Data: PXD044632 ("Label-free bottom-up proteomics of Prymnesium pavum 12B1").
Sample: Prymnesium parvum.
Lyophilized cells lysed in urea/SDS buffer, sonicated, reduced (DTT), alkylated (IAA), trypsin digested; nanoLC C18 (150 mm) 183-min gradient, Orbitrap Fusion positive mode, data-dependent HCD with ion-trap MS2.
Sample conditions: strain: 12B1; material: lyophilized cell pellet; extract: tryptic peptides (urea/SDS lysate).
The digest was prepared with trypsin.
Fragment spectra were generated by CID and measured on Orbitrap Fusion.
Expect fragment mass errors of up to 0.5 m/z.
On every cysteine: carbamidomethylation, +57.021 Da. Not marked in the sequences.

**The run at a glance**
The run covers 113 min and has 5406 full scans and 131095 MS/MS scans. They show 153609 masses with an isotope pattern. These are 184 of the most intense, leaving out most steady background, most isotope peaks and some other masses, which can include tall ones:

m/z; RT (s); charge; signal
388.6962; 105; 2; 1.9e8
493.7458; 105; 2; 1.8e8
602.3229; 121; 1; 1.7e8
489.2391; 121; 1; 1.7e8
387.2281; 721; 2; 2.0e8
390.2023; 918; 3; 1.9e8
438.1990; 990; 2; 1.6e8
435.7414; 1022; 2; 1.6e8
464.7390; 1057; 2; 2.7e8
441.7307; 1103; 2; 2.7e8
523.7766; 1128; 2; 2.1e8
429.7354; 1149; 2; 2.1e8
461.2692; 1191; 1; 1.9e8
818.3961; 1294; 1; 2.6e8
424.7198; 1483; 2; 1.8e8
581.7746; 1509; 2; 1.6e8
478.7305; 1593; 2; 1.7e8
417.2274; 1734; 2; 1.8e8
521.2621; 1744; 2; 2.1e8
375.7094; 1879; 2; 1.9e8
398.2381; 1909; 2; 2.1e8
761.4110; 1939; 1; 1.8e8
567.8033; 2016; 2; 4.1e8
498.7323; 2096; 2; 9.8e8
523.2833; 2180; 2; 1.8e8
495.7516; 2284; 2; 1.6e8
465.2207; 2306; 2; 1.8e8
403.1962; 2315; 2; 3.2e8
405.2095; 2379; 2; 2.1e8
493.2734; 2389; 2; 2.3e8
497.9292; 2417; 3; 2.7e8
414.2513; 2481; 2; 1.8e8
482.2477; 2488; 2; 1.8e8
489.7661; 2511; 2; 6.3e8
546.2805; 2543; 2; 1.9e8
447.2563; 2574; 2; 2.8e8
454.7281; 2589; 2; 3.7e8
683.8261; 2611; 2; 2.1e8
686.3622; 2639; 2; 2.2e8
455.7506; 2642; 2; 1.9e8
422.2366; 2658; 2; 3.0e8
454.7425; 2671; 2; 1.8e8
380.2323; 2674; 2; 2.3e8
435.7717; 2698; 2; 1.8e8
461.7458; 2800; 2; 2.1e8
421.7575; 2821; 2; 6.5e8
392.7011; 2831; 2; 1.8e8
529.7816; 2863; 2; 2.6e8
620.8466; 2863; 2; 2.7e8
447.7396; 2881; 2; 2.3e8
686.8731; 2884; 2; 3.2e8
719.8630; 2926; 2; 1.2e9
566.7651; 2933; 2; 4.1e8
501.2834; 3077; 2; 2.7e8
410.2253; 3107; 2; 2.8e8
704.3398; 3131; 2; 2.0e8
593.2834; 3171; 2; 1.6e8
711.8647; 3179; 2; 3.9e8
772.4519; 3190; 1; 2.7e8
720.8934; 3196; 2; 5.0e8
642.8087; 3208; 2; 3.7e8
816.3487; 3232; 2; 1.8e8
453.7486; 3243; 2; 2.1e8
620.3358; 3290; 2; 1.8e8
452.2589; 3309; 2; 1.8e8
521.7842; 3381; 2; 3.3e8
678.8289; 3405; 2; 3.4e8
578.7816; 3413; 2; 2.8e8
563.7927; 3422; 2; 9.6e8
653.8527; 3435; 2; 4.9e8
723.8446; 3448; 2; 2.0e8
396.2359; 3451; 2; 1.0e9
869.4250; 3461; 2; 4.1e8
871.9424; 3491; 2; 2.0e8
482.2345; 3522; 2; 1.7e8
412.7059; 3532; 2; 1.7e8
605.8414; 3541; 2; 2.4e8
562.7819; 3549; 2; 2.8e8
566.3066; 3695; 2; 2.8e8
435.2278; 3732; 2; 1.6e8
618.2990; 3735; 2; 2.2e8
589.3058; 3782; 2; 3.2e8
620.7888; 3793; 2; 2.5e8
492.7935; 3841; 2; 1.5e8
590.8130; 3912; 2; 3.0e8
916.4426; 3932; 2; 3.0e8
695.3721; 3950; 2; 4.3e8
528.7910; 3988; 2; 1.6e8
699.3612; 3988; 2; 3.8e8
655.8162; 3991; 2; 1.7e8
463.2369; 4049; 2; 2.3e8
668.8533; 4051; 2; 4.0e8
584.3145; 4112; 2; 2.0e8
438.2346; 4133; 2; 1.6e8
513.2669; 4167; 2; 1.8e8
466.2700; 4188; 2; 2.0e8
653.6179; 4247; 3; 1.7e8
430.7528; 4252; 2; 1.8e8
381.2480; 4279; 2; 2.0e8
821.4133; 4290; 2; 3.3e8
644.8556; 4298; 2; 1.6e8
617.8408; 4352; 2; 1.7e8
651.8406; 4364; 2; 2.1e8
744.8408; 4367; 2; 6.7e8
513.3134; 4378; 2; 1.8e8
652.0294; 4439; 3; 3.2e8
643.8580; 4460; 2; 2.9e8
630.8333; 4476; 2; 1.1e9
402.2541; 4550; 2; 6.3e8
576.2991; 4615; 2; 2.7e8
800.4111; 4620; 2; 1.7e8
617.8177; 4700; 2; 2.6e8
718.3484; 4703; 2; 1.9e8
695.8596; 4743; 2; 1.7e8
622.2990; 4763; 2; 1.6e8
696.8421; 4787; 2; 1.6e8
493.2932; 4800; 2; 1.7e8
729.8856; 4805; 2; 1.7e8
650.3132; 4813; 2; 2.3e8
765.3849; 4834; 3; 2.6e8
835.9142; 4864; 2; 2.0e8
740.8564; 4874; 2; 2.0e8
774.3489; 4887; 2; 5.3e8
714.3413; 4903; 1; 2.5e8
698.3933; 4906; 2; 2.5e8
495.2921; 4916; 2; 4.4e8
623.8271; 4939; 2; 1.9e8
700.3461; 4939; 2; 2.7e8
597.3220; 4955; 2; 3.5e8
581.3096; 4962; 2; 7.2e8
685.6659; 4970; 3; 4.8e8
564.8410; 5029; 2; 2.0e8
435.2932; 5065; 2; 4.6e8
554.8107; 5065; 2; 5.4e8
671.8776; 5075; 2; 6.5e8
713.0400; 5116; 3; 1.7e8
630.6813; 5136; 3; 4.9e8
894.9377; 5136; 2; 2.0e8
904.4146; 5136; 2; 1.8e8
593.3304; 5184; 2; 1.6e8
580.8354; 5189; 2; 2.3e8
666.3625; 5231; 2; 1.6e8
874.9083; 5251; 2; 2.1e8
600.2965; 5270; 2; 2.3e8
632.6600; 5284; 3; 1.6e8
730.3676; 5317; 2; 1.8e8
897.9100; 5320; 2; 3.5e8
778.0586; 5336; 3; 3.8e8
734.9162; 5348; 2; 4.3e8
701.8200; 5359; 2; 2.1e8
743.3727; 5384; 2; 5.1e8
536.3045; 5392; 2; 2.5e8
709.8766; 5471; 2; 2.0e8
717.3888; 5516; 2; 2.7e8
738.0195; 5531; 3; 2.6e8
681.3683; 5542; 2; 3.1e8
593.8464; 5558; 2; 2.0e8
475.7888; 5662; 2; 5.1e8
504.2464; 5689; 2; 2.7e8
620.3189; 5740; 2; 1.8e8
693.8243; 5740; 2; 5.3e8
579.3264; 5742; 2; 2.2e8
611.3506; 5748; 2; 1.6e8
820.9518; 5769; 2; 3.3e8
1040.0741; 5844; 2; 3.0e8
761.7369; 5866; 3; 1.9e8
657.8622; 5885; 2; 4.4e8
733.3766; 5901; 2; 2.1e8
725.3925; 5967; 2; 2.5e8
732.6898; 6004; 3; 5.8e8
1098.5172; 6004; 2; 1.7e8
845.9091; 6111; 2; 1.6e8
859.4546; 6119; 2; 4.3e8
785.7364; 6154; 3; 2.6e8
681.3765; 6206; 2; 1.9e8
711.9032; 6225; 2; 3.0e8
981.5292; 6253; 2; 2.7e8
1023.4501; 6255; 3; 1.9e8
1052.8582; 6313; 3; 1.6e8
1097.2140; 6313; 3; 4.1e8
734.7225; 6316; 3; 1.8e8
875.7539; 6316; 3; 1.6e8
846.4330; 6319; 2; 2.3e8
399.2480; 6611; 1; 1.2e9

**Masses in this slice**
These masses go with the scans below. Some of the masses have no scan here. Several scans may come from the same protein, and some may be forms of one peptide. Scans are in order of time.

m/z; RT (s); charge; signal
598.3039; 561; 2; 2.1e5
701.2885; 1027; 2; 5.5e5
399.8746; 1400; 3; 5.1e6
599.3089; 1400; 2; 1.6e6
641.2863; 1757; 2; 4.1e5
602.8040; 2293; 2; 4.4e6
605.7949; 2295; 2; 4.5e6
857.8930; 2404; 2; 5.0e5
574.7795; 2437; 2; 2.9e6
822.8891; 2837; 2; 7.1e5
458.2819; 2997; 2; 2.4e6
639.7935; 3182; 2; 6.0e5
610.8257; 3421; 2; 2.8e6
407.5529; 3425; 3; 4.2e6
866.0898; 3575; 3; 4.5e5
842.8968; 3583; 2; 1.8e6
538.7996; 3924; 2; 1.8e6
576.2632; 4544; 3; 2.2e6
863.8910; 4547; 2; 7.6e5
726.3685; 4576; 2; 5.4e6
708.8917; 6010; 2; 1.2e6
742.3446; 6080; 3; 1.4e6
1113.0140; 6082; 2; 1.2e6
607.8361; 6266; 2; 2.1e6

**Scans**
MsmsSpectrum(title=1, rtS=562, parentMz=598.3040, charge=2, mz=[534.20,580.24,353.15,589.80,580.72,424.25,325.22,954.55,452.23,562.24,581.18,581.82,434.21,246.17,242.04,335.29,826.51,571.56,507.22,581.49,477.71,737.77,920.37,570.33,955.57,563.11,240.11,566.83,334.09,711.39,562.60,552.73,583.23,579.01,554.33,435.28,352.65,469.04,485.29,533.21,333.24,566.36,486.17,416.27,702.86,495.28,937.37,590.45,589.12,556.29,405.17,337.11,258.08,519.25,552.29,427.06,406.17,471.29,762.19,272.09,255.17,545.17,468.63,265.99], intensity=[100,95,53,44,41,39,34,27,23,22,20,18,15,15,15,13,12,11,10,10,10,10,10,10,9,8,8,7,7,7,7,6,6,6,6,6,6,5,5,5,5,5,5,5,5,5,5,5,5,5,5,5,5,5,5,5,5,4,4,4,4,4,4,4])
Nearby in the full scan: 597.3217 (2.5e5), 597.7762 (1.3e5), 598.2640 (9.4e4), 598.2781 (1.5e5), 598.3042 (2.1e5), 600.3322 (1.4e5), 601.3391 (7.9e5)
Fragment assignments: b2 at 242.04; y2-H2O at 258.08; b3-NH3 at 353.15; y8^2 at 477.71; b4 at 485.29; y5-NH3 at 566.36; y5 at 583.23; y6 at 711.39; y7 at 826.51; b8 at 920.37; y8-NH3 at 937.37; y8 at 954.55; y8 isotope at 955.57
Possible peptides: {"LQQDQHAVEK": 0.70}
Protein: PPIase cyclophilin-type domain-containing protein (AB1Y20_010800, A0AB34IRT2), if the peptide is right

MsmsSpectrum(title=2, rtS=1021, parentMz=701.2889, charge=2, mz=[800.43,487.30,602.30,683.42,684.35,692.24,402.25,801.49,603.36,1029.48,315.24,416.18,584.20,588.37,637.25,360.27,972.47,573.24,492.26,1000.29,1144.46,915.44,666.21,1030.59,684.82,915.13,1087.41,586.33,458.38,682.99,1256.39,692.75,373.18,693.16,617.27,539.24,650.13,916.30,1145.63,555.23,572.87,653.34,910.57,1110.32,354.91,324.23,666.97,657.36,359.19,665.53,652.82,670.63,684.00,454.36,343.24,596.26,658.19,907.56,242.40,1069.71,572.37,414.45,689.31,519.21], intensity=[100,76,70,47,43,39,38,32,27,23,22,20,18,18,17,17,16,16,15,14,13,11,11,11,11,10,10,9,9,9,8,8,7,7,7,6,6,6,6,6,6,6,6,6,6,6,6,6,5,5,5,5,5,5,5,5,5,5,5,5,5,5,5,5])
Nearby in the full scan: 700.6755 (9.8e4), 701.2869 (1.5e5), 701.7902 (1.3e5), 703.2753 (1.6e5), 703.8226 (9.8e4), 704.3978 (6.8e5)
Fragment assignments: y3 at 315.24; y7-H2O^2 at 343.24; b4 at 373.18; y4 at 402.25; y9^2 at 458.38; b6 at 487.30; y12^2 at 573.24; b7-H2O at 584.20; y6 at 588.37; b7 at 602.30; b7 isotope at 603.36; y13^2 at 637.25; precursor-H2O^2 at 692.24; y8 at 800.43; y8 isotope at 801.49; y9 at 915.44; y9 isotope at 916.30; y10 at 972.47; b11 at 1000.29; y11 at 1029.48; y11 isotope at 1030.59; b12 at 1087.41; y12 at 1144.46; y12 isotope at 1145.63
Possible peptides: {"AGEDGGDPDGESPAK": 0.99}
Protein: Neurotransmitter-gated ion-channel ligand-binding domain-containing protein (AB1Y20_017444, A0AB34JKH7)

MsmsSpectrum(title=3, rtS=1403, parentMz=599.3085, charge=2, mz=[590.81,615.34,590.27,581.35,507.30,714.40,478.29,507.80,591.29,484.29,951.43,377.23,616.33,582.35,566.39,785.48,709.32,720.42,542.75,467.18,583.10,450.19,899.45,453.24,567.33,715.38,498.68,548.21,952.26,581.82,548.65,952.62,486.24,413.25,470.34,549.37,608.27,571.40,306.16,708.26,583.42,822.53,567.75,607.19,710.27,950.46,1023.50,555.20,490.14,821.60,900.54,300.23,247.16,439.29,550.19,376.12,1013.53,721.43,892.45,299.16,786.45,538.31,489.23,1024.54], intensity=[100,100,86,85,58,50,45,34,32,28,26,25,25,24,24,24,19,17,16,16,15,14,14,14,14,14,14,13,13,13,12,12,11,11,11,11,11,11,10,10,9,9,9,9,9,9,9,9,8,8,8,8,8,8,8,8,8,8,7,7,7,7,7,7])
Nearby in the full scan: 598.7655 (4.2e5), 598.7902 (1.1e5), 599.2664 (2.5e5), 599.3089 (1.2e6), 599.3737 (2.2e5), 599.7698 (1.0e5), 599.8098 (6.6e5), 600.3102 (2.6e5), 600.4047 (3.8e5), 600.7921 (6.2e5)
Fragment assignments: b3 at 299.16; y2 at 306.16; y3 at 377.23; b4 at 413.25; b5-NH3 at 467.18; y4 at 478.29; b5 at 484.29; y9^2 at 507.30; b6-NH3 at 566.39; precursor-H2O^2 at 590.27; y5 at 615.34; y5 isotope at 616.33; y6 at 714.40; y6 isotope at 715.38; b7 at 720.42; b7 isotope at 721.43; y7 at 785.48; y7 isotope at 786.45; b8 at 821.60; b9 at 892.45; y8 at 899.45; y8 isotope at 900.54; y9 at 1013.53; b10 at 1023.50; b10 isotope at 1024.54
Possible peptides: {"LANNAVHTAMR": 0.99}
Protein: Phosphofructokinase domain-containing protein (AB1Y20_001010, A0AB34K6H5)

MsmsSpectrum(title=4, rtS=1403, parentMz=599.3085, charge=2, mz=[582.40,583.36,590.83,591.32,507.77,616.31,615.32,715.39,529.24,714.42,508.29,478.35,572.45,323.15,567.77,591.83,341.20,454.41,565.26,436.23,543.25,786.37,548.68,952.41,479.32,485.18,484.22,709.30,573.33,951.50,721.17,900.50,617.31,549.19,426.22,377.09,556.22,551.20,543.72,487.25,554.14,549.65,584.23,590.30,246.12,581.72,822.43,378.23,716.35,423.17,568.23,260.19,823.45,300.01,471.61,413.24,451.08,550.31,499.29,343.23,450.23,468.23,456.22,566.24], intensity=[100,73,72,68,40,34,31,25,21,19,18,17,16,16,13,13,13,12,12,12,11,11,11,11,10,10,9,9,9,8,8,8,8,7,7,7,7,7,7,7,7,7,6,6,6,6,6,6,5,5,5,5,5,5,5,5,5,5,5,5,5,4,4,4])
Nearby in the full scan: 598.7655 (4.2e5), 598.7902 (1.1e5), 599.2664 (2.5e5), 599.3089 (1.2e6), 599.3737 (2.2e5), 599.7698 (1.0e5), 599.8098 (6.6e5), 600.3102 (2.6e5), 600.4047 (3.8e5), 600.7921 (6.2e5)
The same precursor as scan 3 and at about the same time. The peaks in common include that scan's b4, b5, y3, y4, y5 and y6.
Fragment assignments: y3 at 377.09; b4 at 413.24; y8^2 at 450.23; y4 at 478.35; b5 at 484.22; b6-H2O at 565.26; y5 at 615.32; y6 at 714.42
Possible peptides: {"LANNAVHTAMR": 0.99}
Protein: Phosphofructokinase domain-containing protein (AB1Y20_001010, A0AB34K6H5)

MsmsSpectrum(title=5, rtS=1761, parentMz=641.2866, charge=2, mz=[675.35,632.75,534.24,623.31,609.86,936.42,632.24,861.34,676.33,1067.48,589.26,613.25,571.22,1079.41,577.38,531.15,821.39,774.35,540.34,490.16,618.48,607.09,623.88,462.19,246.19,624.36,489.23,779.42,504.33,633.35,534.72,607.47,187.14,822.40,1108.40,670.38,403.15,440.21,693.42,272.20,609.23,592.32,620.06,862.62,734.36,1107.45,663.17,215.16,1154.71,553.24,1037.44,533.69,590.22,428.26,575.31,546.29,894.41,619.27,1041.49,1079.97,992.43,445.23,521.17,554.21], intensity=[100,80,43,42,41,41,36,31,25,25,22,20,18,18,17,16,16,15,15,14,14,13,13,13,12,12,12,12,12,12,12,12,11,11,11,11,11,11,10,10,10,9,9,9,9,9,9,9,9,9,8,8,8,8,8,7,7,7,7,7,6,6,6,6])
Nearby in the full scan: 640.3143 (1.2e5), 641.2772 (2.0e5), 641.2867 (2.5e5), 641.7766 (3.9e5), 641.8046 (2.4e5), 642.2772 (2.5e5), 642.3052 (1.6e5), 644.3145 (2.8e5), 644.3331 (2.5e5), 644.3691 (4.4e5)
Fragment assignments: y2 at 246.19; b3-H2O at 272.20; b4-H2O at 403.15; y4 at 489.23; b5-H2O at 490.16; y10^2 at 540.34; b6-H2O at 589.26; b6-H2O isotope at 590.22; b6 at 607.09; y5 at 618.48; precursor-H2O^2 at 632.75; y6 at 675.35; y6 isotope at 676.33; y7 at 774.35; y8 at 861.34; y9 at 992.43; y10 at 1079.41; b11 at 1107.45
Possible peptides: {"TTSMSVGEDQAR": 0.99}
Protein: CUB domain-containing protein (AB1Y20_003792, A0AB34J7A8)

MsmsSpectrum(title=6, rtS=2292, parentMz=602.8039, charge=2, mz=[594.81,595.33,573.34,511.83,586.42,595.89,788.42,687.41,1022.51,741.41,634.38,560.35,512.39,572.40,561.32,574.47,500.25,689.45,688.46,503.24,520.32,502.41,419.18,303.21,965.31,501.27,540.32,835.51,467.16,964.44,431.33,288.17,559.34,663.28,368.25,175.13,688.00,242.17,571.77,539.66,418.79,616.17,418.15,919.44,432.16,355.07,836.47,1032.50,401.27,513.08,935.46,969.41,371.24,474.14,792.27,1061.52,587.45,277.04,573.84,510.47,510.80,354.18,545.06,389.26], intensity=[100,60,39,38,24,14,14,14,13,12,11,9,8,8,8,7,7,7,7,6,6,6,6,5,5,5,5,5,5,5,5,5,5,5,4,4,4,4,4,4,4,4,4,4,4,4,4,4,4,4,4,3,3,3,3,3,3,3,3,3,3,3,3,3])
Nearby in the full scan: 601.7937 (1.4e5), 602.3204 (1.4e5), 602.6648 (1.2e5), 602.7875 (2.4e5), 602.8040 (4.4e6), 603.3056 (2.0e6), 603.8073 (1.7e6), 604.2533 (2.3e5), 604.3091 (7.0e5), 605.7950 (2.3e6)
Fragment assignments: none made
Possible peptides: unidentified

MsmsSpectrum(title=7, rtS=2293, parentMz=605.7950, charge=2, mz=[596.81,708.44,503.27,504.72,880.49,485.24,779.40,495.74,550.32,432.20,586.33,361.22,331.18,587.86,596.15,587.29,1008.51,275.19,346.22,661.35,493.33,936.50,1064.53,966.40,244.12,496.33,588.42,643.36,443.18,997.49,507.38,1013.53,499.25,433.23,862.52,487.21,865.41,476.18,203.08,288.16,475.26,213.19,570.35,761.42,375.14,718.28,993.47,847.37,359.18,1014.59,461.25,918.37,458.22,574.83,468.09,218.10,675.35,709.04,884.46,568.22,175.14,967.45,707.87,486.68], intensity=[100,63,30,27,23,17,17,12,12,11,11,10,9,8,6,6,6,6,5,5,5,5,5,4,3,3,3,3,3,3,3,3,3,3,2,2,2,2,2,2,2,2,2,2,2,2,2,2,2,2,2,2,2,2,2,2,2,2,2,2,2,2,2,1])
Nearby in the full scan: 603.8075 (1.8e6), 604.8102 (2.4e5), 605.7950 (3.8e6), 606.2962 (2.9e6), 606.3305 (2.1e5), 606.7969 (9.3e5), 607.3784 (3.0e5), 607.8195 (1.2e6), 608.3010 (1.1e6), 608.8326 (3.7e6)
Fragment assignments: b2 at 203.08; y3 at 275.19; b3 at 331.18; y4 at 346.22; b4 at 432.20; b4 isotope at 433.23; b5-H2O at 485.24; y5 at 493.33; y11-H2O^2 at 495.74; b5 at 503.27; y11^2 at 504.72; y6 at 550.32; y12^2 at 570.35; b6-H2O at 586.33; precursor-H2O^2 at 596.81; b7-H2O at 643.36; b7 at 661.35; y8 at 708.44; y9 at 779.40; y10-H2O at 862.52; b9 at 865.41; y10 at 880.49; b10 at 936.50; b11 at 993.47; y11 at 1008.51; b12 at 1064.53
Possible peptides: {"AMQTATGGFAGAK": 0.99}
Protein: Uncharacterized protein (AB1Y20_000979, A0AB34KA42)

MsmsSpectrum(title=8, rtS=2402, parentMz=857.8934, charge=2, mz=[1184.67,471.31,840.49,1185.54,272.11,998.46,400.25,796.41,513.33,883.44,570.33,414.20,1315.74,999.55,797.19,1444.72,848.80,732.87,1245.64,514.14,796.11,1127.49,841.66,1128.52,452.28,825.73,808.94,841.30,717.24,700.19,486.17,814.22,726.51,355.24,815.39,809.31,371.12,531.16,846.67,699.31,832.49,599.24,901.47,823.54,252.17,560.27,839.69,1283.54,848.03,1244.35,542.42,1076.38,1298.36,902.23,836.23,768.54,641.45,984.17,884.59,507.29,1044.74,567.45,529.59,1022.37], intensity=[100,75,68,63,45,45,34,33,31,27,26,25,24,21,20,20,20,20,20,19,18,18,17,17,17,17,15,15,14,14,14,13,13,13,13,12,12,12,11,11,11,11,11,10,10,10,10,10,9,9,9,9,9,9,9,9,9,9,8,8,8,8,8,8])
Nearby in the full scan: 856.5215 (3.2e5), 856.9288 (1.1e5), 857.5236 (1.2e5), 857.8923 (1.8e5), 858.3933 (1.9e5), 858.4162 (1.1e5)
Fragment assignments: y2 at 272.11; y3 at 400.25; b4-H2O at 414.20; y4 at 471.31; b5-H2O at 513.33; b5 at 531.16; a6 at 560.27; y5 at 570.33; y6 or b7-H2O at 699.31; b7-NH3 at 700.19; b7 at 717.24; y7 at 796.41; b8-H2O at 814.22; precursor-H2O^2 at 848.80; y8 at 883.44; y8 isotope at 884.59; y9 at 998.46; y9 isotope at 999.55; y10 at 1127.49; y11 at 1184.67; y11 isotope at 1185.54; y12 at 1283.54
Possible peptides: {"ETSNVGEDSPEVAQPR": 0.99}
Protein: CUB domain-containing protein (AB1Y20_003792, A0AB34J7A8)

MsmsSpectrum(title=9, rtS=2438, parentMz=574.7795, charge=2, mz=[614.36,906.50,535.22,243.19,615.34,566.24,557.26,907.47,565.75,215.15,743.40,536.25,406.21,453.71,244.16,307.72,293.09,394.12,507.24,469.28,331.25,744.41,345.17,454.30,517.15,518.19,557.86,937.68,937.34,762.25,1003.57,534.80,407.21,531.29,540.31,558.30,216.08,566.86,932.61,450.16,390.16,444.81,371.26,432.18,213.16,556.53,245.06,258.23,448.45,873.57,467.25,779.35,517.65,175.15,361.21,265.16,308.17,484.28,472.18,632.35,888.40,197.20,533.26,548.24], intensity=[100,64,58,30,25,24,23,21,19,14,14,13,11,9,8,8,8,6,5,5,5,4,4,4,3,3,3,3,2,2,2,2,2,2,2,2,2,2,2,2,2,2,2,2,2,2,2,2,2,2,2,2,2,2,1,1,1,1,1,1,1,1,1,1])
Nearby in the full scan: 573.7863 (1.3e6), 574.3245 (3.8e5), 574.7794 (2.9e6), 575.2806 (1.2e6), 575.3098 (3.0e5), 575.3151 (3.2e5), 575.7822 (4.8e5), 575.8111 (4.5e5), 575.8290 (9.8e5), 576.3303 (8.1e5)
Fragment assignments: a2 at 215.15; b2 at 243.19; y6^2 at 307.72; b3 at 406.21; b3 isotope at 407.21; y8^2 at 453.71; a4 at 507.24; b4 at 535.22; b4 isotope at 536.25; precursor-H2O^2 at 565.75; y6 at 614.36; y6 isotope at 615.34; y7 at 743.40; y7 isotope at 744.41; y8 at 906.50; y8 isotope at 907.47
Possible peptides: {"IEYEPPSGTR": 0.99}
Protein: histidine--tRNA ligase (AB1Y20_017612, A0AB34JPY8)

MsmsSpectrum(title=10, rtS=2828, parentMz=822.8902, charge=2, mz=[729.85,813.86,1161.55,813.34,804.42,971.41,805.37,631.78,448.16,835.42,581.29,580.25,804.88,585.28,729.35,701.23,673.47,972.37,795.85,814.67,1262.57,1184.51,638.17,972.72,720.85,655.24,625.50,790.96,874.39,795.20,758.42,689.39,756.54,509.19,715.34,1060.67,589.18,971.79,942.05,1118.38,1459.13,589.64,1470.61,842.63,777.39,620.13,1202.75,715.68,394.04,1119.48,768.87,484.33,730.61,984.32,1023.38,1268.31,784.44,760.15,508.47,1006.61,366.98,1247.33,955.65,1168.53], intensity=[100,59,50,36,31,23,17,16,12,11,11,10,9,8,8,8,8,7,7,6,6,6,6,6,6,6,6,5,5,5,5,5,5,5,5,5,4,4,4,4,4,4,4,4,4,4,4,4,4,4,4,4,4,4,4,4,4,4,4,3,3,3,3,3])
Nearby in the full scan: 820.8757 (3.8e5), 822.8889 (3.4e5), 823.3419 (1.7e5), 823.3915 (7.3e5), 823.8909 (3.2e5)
Fragment assignments: b5 at 484.33; b6 or y9^2 at 581.29; y4 at 585.28; y10^2 at 631.78; y12^2 at 729.85; precursor-H2O^2 at 813.86; y6 at 835.42; b10 at 1060.67; y9 at 1161.55; y10 at 1262.57; b13 at 1470.61
Possible peptides: {"SVPVTPNDHIYCSR": 0.99}
Protein: Phosphofructokinase domain-containing protein (AB1Y20_001010, A0AB34K6H5)

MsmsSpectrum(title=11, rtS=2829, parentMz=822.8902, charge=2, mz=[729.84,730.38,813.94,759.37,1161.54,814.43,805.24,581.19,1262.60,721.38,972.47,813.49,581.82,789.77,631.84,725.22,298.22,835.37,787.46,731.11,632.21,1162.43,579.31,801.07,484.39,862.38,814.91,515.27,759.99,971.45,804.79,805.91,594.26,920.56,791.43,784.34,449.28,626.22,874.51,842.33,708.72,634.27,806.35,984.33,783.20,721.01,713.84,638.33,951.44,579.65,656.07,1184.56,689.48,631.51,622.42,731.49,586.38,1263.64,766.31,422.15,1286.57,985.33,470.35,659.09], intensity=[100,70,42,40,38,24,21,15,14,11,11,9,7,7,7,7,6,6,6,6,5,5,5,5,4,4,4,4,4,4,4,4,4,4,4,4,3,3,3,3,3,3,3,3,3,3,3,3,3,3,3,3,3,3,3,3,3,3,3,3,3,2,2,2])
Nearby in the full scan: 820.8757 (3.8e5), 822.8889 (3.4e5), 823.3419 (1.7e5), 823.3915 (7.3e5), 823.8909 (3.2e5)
The same precursor as scan 10 and at about the same time. Shared peaks include that scan's b5, y6, y9, y10 and y12^2.
Fragment assignments: y3 at 422.15; b5 at 484.39; b6 or y9^2 at 581.19; y12^2 at 729.84; precursor-H2O^2 at 813.94; y6 at 835.37; y9 at 1161.54; y9 isotope at 1162.43; y10 at 1262.60; y10 isotope at 1263.64
Possible peptides: {"SVPVTPNDHIYCSR": 0.90}
Protein: Phosphofructokinase domain-containing protein (AB1Y20_001010, A0AB34K6H5)

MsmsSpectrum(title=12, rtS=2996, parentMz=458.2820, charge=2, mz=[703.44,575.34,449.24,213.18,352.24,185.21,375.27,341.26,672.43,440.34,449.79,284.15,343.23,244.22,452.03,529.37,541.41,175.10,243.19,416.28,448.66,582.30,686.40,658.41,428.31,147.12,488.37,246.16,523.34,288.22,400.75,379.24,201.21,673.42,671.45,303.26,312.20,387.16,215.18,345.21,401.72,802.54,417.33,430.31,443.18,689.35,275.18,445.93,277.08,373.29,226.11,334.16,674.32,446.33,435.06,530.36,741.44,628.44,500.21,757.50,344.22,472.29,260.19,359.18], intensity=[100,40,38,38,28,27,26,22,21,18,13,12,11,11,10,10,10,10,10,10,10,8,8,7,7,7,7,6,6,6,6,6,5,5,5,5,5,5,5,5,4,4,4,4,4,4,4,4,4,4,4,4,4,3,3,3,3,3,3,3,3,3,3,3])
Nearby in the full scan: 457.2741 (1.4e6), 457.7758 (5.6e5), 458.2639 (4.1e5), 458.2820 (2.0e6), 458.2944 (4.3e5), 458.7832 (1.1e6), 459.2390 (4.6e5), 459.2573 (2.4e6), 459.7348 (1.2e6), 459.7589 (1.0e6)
Fragment assignments: y1 at 175.10; a2 at 185.21; b2 at 213.18; y2 at 288.22; b3 at 341.26; y6-H2O^2 at 343.23; y6^2 at 352.24; y3 at 375.27; b4 at 428.31; precursor-H2O^2 at 449.24; y4 at 488.37; b5-H2O at 523.34; b5 at 541.41; y5 at 575.34; b6 at 628.44; y6-NH3 at 686.40; y6 at 703.44; b7 at 741.44; y7 at 802.54
Possible peptides: {"IVQSLSIR": 0.99}
Protein: histidine--tRNA ligase (AB1Y20_017612, A0AB34JPY8)

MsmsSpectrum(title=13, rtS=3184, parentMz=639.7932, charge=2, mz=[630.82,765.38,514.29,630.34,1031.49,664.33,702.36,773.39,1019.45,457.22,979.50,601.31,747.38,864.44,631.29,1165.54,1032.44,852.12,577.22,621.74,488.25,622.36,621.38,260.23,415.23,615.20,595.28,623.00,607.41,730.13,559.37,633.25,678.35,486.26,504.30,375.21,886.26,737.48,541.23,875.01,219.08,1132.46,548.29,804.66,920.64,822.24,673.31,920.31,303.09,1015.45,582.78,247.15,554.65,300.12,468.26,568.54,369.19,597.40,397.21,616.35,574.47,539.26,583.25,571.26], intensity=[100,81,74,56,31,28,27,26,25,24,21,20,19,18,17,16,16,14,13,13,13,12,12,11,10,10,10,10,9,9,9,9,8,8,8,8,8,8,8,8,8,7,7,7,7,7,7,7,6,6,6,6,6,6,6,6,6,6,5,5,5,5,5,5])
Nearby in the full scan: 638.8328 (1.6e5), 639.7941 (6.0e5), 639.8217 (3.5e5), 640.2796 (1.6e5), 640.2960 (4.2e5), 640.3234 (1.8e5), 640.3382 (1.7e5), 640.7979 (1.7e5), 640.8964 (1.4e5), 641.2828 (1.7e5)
Fragment assignments: y2 at 260.23; b3 at 300.12; y3 at 375.21; b4-H2O at 397.21; b4 at 415.23; y4-H2O or a5 at 486.26; y4 at 504.30; b5 at 514.29; y10^2 at 583.25; b6-H2O at 597.40; b6 at 615.20; precursor-H2O^2 at 630.82; y5 at 664.33; y6-H2O or a7 at 747.38; y6 at 765.38; y7 at 864.44; y8 at 979.50; b9 at 1019.45; b10 at 1132.46; y10 at 1165.54
Possible peptides: {"IGEDVTCEDLK": 0.99}
Protein: CUB domain-containing protein (AB1Y20_003792, A0AB34J7A8)

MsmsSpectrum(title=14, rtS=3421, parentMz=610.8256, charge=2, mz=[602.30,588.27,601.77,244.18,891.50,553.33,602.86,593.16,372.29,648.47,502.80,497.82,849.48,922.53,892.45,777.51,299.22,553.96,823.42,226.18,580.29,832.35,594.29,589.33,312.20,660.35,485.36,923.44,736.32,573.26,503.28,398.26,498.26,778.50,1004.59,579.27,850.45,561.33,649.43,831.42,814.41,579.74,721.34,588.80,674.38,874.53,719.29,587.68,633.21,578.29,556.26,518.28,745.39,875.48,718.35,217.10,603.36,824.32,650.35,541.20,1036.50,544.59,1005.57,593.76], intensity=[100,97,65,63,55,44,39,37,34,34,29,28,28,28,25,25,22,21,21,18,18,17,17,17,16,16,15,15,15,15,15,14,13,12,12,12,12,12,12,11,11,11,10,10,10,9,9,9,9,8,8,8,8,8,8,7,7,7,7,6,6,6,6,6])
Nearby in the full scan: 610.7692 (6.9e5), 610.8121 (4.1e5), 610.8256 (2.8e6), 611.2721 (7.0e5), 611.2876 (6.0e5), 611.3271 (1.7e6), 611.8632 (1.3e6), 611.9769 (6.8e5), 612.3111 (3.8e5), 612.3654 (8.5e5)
Fragment assignments: b2 at 217.10; y2-H2O at 226.18; y2 at 244.18; b3-H2O at 312.20; y3 at 372.29; y4 at 485.36; y8^2 at 502.80; y9^2 at 553.33; b5-NH3 at 556.26; b5 at 573.26; precursor-H2O^2 at 602.30; y5 at 648.47; y5 isotope at 649.43; b6-H2O at 718.35; b6-NH3 at 719.29; b6 at 736.32; y6 at 777.51; y6 isotope at 778.50; b7-H2O at 831.42; b7-NH3 at 832.35; b7 at 849.48; b7 isotope at 850.45; y7-NH3 at 874.53; y7 at 891.50; y7 isotope at 892.45; y8 at 1004.59; y8 isotope at 1005.57
Possible peptides: {"DTLNEYLKPK": 0.99}
Protein: Phosphofructokinase domain-containing protein (AB1Y20_001010, A0AB34K6H5)

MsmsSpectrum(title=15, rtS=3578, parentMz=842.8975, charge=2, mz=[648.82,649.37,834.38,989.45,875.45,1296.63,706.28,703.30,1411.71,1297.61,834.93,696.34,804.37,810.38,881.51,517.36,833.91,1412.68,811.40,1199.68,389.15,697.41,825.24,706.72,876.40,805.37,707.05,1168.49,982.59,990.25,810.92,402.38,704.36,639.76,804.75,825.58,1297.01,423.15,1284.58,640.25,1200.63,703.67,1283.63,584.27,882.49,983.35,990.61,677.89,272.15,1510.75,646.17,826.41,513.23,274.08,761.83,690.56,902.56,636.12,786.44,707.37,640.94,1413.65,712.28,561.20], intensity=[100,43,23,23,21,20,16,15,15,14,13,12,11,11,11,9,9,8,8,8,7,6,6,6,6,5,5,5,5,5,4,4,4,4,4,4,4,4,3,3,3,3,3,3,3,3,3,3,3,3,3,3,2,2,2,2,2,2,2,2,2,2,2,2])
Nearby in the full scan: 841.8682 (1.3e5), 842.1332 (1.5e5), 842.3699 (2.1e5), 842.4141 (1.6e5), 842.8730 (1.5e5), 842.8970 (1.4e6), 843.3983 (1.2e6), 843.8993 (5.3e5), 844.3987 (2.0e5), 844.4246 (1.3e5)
Fragment assignments: b2 at 274.08; b3 at 389.15; y3 at 402.38; y4 at 517.36; y5 at 646.17; y12^2 at 648.82; b6 at 696.34; b6 isotope at 697.41; y6 at 703.30; y13^2 at 706.28; y7 at 804.37; b7 at 810.38; precursor-H2O^2 at 833.91; y8 at 875.45; y8 isotope at 876.40; b8 at 881.51; b8 isotope at 882.49; b9 at 982.59; y9 at 989.45; y9 isotope at 990.25; b11 at 1168.49; y11 at 1199.68; y11 isotope at 1200.63; b12 at 1283.63; y12 at 1296.63; y13 at 1411.71; y13 isotope at 1412.68; b14 at 1510.75
Possible peptides: {"LCDPPLNATGEDQVR": 0.99}
Protein: Uncharacterized protein (AB1Y20_000979, A0AB34KA42)

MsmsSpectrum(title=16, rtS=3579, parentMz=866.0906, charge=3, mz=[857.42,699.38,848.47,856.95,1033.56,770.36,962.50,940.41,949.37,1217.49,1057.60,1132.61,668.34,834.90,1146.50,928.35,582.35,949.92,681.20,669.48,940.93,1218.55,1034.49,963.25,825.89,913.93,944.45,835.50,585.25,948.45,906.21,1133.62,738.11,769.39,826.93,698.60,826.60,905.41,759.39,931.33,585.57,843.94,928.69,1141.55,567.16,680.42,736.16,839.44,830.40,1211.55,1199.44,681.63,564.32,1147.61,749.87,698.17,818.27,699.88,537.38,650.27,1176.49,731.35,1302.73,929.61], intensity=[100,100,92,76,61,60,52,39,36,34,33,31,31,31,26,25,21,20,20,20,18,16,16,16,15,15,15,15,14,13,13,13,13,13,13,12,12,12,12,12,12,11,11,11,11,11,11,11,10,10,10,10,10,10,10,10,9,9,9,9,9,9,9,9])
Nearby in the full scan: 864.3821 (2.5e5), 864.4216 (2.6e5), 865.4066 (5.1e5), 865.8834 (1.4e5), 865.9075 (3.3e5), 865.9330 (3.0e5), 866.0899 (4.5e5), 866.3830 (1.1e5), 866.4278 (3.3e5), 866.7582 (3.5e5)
Fragment assignments: b6-H2O at 582.35; y5-NH3 at 585.25; y6 at 699.38; b14^2 at 749.87; y7 at 770.36; b16^2 at 834.90; y8-H2O at 839.44; y8 at 857.42; b18^2 at 913.93; y9 at 928.35; b19-H2O^2 at 940.41; b9 at 944.45; b19^2 at 949.37; b10 at 1057.60; y12 at 1199.44; b24^2 or y24-H2O^2 at 1211.55
Possible peptides: {"RVDSAAQSELPQDTGLASAPNQANR": 0.90}
Protein: CUB domain-containing protein (AB1Y20_003792, A0AB34J7A8)

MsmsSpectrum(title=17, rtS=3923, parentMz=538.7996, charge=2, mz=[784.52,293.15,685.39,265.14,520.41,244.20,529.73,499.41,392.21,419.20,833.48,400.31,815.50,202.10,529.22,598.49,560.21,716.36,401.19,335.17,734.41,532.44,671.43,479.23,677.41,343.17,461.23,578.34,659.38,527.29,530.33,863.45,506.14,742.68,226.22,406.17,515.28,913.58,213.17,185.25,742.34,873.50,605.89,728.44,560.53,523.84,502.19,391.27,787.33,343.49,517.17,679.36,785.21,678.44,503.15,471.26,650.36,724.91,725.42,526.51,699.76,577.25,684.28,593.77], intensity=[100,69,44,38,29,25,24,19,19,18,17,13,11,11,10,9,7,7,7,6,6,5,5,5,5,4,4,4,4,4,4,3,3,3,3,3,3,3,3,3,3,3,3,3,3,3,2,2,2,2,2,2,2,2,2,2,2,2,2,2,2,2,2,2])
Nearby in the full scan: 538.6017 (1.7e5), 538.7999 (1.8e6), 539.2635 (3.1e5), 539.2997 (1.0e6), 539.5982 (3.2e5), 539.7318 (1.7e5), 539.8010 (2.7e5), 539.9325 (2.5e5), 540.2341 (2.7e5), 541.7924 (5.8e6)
Fragment assignments: y2-H2O at 226.22; y2 at 244.20; a2 at 265.14; b2 at 293.15; b3 at 392.21; y4 at 400.31; b4-H2O at 461.23; b4 at 479.23; y5 at 499.41; precursor-H2O^2 at 529.73; b5-H2O at 560.21; b5 at 578.34; y6 at 598.49; b6-H2O at 659.38; b6 at 677.41; b6 isotope at 678.44; y7 at 685.39; b7-H2O at 716.36; b7 at 734.41; y8 at 784.52; b8-H2O at 815.50; b8 at 833.48; y9 at 913.58
Possible peptides: {"YEVSVVGVPK": 0.99}
Protein: Phosphofructokinase domain-containing protein (AB1Y20_001010, A0AB34K6H5)

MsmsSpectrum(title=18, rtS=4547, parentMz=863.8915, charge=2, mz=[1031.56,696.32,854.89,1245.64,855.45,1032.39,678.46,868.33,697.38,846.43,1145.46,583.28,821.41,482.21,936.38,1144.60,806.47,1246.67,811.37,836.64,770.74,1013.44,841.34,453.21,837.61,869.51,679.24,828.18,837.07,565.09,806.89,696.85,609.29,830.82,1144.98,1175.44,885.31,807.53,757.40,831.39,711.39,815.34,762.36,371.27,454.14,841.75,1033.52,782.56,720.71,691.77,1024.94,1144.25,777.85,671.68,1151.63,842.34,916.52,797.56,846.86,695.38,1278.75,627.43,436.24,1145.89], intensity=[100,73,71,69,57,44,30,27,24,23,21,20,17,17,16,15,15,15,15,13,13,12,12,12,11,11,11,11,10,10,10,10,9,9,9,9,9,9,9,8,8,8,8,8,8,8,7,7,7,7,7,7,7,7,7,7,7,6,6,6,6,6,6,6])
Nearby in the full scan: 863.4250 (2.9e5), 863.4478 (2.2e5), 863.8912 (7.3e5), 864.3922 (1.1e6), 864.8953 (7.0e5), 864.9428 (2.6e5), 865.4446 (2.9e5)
Fragment assignments: y3-NH3 at 436.24; y3 at 453.21; b5 at 482.21; b6 at 583.28; y5 at 609.29; y12^2 at 691.77; y6 or b7 at 696.32; b14^2 or y13-H2O^2 at 711.39; y15-H2O^2 at 797.56; y15^2 at 806.47; y7 at 811.37; a8 at 831.39; b8-H2O at 841.34; precursor-H2O^2 at 854.89; y8 at 868.33; y8 isotope at 869.51; b9 at 916.52; b10-H2O or y9-H2O at 1013.44; y9 at 1031.56; y9 isotope at 1032.39; y10 at 1144.60; b12 at 1175.44; y11 at 1245.64; y11 isotope at 1246.67
Possible peptides: {"DATGHTIYGDSGVFMR": 0.99}
Protein: Phosphofructokinase domain-containing protein (AB1Y20_001010, A0AB34K6H5)

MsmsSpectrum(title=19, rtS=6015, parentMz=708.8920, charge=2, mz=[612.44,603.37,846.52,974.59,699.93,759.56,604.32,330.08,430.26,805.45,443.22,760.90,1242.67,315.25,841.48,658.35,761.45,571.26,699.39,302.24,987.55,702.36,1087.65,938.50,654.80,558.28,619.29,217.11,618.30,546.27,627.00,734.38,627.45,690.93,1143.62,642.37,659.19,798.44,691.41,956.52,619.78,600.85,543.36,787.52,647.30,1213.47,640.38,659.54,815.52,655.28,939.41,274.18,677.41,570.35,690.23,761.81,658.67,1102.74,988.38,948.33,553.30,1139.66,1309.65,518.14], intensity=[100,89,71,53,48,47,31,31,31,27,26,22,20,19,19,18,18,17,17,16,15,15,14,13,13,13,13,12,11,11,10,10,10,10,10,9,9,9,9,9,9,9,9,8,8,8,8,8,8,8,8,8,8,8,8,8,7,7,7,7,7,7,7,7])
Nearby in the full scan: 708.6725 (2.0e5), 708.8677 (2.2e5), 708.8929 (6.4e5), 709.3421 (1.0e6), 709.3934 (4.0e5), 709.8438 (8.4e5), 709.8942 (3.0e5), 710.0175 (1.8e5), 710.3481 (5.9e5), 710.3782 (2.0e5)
Fragment assignments: b2 at 217.11; y2 at 274.18; a3 at 302.24; b3 at 330.08; b4 at 443.22; a5 at 543.36; b5-H2O at 553.30; b5 at 571.26; y10^2 at 600.85; y5 at 612.44; b6-H2O at 640.38; b6 at 658.35; precursor-H2O^2 at 699.93; y6 at 759.56; b7 at 805.45; y7 at 846.52; y8-H2O at 956.52; y8 at 974.59; y9 at 1087.65; b10 at 1143.62; b11 at 1242.67
Possible peptides: {"SELLQSFPQLVR": 0.99}
Protein: Uncharacterized protein (AB1Y20_000979, A0AB34KA42)

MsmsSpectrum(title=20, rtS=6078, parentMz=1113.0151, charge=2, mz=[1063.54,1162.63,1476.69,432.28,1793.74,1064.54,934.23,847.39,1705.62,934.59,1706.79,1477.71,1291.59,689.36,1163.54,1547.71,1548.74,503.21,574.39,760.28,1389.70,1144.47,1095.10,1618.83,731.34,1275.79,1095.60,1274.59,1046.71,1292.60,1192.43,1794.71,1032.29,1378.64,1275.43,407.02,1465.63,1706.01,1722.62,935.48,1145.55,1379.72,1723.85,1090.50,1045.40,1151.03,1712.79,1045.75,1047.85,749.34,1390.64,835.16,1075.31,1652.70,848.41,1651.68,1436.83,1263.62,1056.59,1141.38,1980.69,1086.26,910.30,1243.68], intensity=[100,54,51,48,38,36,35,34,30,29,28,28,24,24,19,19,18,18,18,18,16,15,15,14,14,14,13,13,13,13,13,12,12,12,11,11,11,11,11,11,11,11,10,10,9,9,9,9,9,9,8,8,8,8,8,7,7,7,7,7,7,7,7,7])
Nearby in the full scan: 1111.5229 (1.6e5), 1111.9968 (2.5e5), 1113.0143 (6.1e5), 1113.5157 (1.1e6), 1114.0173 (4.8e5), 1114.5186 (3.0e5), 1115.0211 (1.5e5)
Fragment assignments: b4 at 407.02; y4 at 432.28; y5 at 503.21; y6 at 574.39; y7 at 689.36; b8-H2O at 731.34; b8 at 749.34; y8 at 760.28; y9 at 847.39; y9 isotope at 848.41; y19^2 at 910.30; y10 at 934.23; b11-H2O or y11-H2O at 1045.40; y11 at 1063.54; y11 isotope at 1064.54; b12-H2O or y12-H2O at 1144.47; y12 or b12 at 1162.63; a13 at 1263.62; b13-NH3 at 1274.59; b13-NH3 isotope at 1275.43; y13 at 1275.79; b13 at 1291.59; b13 isotope at 1292.60; b14 at 1378.64; b14 isotope at 1379.72; y14 at 1389.70; y14 isotope at 1390.64; b15 at 1465.63; y15 at 1476.69; y15 isotope at 1477.71; y16 at 1547.71; y16 isotope at 1548.74; y17 at 1618.83; b17 at 1651.68; b17 isotope at 1652.70; y18 at 1706.01; b18 at 1722.62; b19 at 1793.74; b19 isotope at 1794.71
Possible peptides: {"GDYAISAASNLVESSADAADAAR": 0.99}
Protein: histidine--tRNA ligase (AB1Y20_017612, A0AB34JPY8)

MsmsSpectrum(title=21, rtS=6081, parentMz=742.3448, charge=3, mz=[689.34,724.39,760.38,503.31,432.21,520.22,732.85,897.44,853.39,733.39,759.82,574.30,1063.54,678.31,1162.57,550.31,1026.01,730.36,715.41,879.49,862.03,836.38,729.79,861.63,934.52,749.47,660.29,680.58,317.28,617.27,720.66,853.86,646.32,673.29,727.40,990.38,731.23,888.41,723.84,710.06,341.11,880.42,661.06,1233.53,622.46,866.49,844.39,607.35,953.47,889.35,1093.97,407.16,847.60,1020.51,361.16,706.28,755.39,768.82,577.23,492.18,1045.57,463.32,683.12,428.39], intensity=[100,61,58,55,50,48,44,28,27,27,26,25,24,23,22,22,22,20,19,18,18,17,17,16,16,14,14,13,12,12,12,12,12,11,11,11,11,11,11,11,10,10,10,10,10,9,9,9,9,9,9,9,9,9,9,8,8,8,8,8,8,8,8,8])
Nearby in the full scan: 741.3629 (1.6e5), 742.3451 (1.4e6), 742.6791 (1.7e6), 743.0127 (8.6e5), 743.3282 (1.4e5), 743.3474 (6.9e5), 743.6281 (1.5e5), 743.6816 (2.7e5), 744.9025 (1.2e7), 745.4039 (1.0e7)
Same neutral mass as scan 20, at another charge and at about the same time. The peaks in common include scan 20's b4, b8, y4, y5, y6, y7, y8 and y10.
Fragment assignments: y3 at 317.28; b4 at 407.16; y4 at 432.21; y5 at 503.31; b5 at 520.22; y6 at 574.30; b6 at 607.35; b13^2 at 646.32; b7-H2O at 660.29; b7 at 678.31; y7 at 689.34; b15-H2O^2 at 724.39; b15^2 at 732.85; b8 at 749.47; b16-H2O^2 at 759.82; y8 at 760.38; b16^2 at 768.82; b9 at 836.38; b18^2 at 862.03; b19-H2O^2 at 888.41; b19^2 at 897.44; y10 at 934.52; b21^2 at 990.38; b22^2 at 1026.01; b11 or y11 at 1063.54; y12 or b12 at 1162.57
Possible peptides: {"GDYAISAASNLVESSADAADAAR": 0.99}
Protein: histidine--tRNA ligase (AB1Y20_017612, A0AB34JPY8)

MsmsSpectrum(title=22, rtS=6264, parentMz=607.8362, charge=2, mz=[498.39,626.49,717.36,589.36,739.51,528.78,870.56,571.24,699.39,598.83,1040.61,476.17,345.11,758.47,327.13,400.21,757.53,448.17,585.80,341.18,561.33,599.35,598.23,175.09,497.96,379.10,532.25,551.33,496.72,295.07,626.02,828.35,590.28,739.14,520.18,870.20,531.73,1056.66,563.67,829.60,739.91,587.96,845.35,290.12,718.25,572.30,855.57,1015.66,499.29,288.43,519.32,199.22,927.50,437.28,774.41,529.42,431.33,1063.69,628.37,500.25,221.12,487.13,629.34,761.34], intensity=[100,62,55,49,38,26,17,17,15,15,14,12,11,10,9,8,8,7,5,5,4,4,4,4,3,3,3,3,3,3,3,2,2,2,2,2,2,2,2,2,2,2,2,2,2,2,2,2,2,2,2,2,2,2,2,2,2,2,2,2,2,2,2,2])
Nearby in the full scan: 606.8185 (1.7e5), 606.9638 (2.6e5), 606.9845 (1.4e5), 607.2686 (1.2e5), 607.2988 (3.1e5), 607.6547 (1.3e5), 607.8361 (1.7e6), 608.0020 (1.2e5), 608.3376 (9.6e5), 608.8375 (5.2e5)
Fragment assignments: y1 at 175.09; b3-H2O at 327.13; b3 at 345.11; a4 at 448.17; b4 at 476.17; y4 at 498.39; y4 isotope at 499.29; y8^2 at 528.78; a5 at 561.33; b5-H2O at 571.24; b5-H2O isotope at 572.30; b5 at 589.36; b5 isotope at 590.28; precursor-H2O^2 at 598.83; y5 at 626.49; b6-H2O at 699.39; b6 at 717.36; b6 isotope at 718.25; y6 at 739.51; y7 at 870.56; b8 at 927.50; b9 at 1040.61; y8 at 1056.66
Possible peptides: {"ASWMLQPLLR": 0.99}
Protein: Uncharacterized protein (AB1Y20_000979, A0AB34KA42)

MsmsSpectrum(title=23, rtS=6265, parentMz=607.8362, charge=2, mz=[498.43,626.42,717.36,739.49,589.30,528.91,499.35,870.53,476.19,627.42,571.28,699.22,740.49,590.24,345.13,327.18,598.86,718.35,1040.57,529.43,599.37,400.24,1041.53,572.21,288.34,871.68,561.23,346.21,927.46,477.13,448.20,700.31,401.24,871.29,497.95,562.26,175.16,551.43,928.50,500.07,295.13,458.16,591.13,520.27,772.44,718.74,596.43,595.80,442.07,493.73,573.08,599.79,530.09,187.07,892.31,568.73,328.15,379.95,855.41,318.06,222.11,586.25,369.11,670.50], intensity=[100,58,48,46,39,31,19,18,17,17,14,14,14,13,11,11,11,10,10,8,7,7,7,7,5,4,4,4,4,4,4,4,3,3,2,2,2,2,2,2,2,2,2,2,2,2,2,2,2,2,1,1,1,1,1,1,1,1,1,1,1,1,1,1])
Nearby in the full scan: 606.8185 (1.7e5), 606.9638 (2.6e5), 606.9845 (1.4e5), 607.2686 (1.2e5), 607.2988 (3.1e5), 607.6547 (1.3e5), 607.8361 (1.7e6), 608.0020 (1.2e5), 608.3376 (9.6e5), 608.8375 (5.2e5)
Same precursor as scan 22 and at about the same time. Shared peaks include that scan's b8, b9, y1, y4, y5, y6, y7 and y8^2.
Fragment assignments: y1 at 175.16; y2 at 288.34; b3-H2O at 327.18; b3 at 345.13; a4 at 448.20; b4 at 476.19; b4 isotope at 477.13; y4 at 498.43; y4 isotope at 499.35; y8^2 at 528.91; a5 at 561.23; b5-H2O at 571.28; b5-H2O isotope at 572.21; b5 at 589.30; b5 isotope at 590.24; precursor-H2O^2 at 598.86; y5 at 626.42; y5 isotope at 627.42; b6-H2O at 699.22; b6 at 717.36; b6 isotope at 718.35; y6 at 739.49; y6 isotope at 740.49; y7 at 870.53; b8 at 927.46; b8 isotope at 928.50; b9 at 1040.57; b9 isotope at 1041.53
Possible peptides: {"ASWMLQPLLR": 0.99}
Protein: Uncharacterized protein (AB1Y20_000979, A0AB34KA42)

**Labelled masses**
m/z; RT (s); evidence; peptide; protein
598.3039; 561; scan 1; LQQDQHAVEK (uncertain); PPIase cyclophilin-type domain-containing protein (A0AB34IRT2), if the peptide is right
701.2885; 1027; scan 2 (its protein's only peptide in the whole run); AGEDGGDPDGESPAK; Neurotransmitter-gated ion-channel ligand-binding domain-containing protein (A0AB34JKH7) (rests on one peptide)
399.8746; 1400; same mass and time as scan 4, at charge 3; LANNAVHTAMR; Phosphofructokinase domain-containing protein (A0AB34K6H5)
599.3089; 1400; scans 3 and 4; LANNAVHTAMR; Phosphofructokinase domain-containing protein (A0AB34K6H5)
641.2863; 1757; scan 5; TTSMSVGEDQAR; CUB domain-containing protein (A0AB34J7A8)
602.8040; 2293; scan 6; no label; -
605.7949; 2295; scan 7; AMQTATGGFAGAK; Uncharacterized protein (A0AB34KA42)
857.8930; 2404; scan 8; ETSNVGEDSPEVAQPR; CUB domain-containing protein (A0AB34J7A8)
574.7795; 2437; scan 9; IEYEPPSGTR; histidine--tRNA ligase (A0AB34JPY8)
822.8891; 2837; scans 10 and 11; SVPVTPNDHIYCSR; Phosphofructokinase domain-containing protein (A0AB34K6H5)
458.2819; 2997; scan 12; IVQSLSIR; histidine--tRNA ligase (A0AB34JPY8)
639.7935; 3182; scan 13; IGEDVTCEDLK; CUB domain-containing protein (A0AB34J7A8)
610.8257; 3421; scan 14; DTLNEYLKPK; Phosphofructokinase domain-containing protein (A0AB34K6H5)
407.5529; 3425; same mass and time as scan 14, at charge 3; DTLNEYLKPK; Phosphofructokinase domain-containing protein (A0AB34K6H5)
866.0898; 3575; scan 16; RVDSAAQSELPQDTGLASAPNQANR; CUB domain-containing protein (A0AB34J7A8)
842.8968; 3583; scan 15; LCDPPLNATGEDQVR; Uncharacterized protein (A0AB34KA42)
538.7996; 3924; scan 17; YEVSVVGVPK; Phosphofructokinase domain-containing protein (A0AB34K6H5)
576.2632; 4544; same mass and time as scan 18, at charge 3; DATGHTIYGDSGVFMR; Phosphofructokinase domain-containing protein (A0AB34K6H5)
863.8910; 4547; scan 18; DATGHTIYGDSGVFMR; Phosphofructokinase domain-containing protein (A0AB34K6H5)
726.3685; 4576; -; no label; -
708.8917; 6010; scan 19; SELLQSFPQLVR; Uncharacterized protein (A0AB34KA42)
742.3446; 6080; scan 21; GDYAISAASNLVESSADAADAAR; histidine--tRNA ligase (A0AB34JPY8)
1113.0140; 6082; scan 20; GDYAISAASNLVESSADAADAAR; histidine--tRNA ligase (A0AB34JPY8)
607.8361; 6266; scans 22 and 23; ASWMLQPLLR; Uncharacterized protein (A0AB34KA42)

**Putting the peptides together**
- Scans 3, 4, 10, 11, 14, 17 and 18: 5 peptides of Phosphofructokinase domain-containing protein (AB1Y20_001010, A0AB34K6H5). These scans cover residues 347-356, 469-494 and 509-533 of its 590 residues.
- Scans 5, 8, 13 and 16: 4 peptides of CUB domain-containing protein (AB1Y20_003792, A0AB34J7A8). These scans cover residues 1321-1331, 2537-2548, 2566-2581 and 2687-2711 of its 2732 residues.
- Scans 7, 15, 19, 22 and 23: 4 peptides of Uncharacterized protein (AB1Y20_000979, A0AB34KA42). These scans cover residues 91-105, 129-151 and 165-176 of its 255 residues.
- Scans 9, 12, 20 and 21: 3 peptides of histidine--tRNA ligase (AB1Y20_017612, A0AB34JPY8). These scans cover residues 107-129, 215-224 and 430-437 of its 656 residues.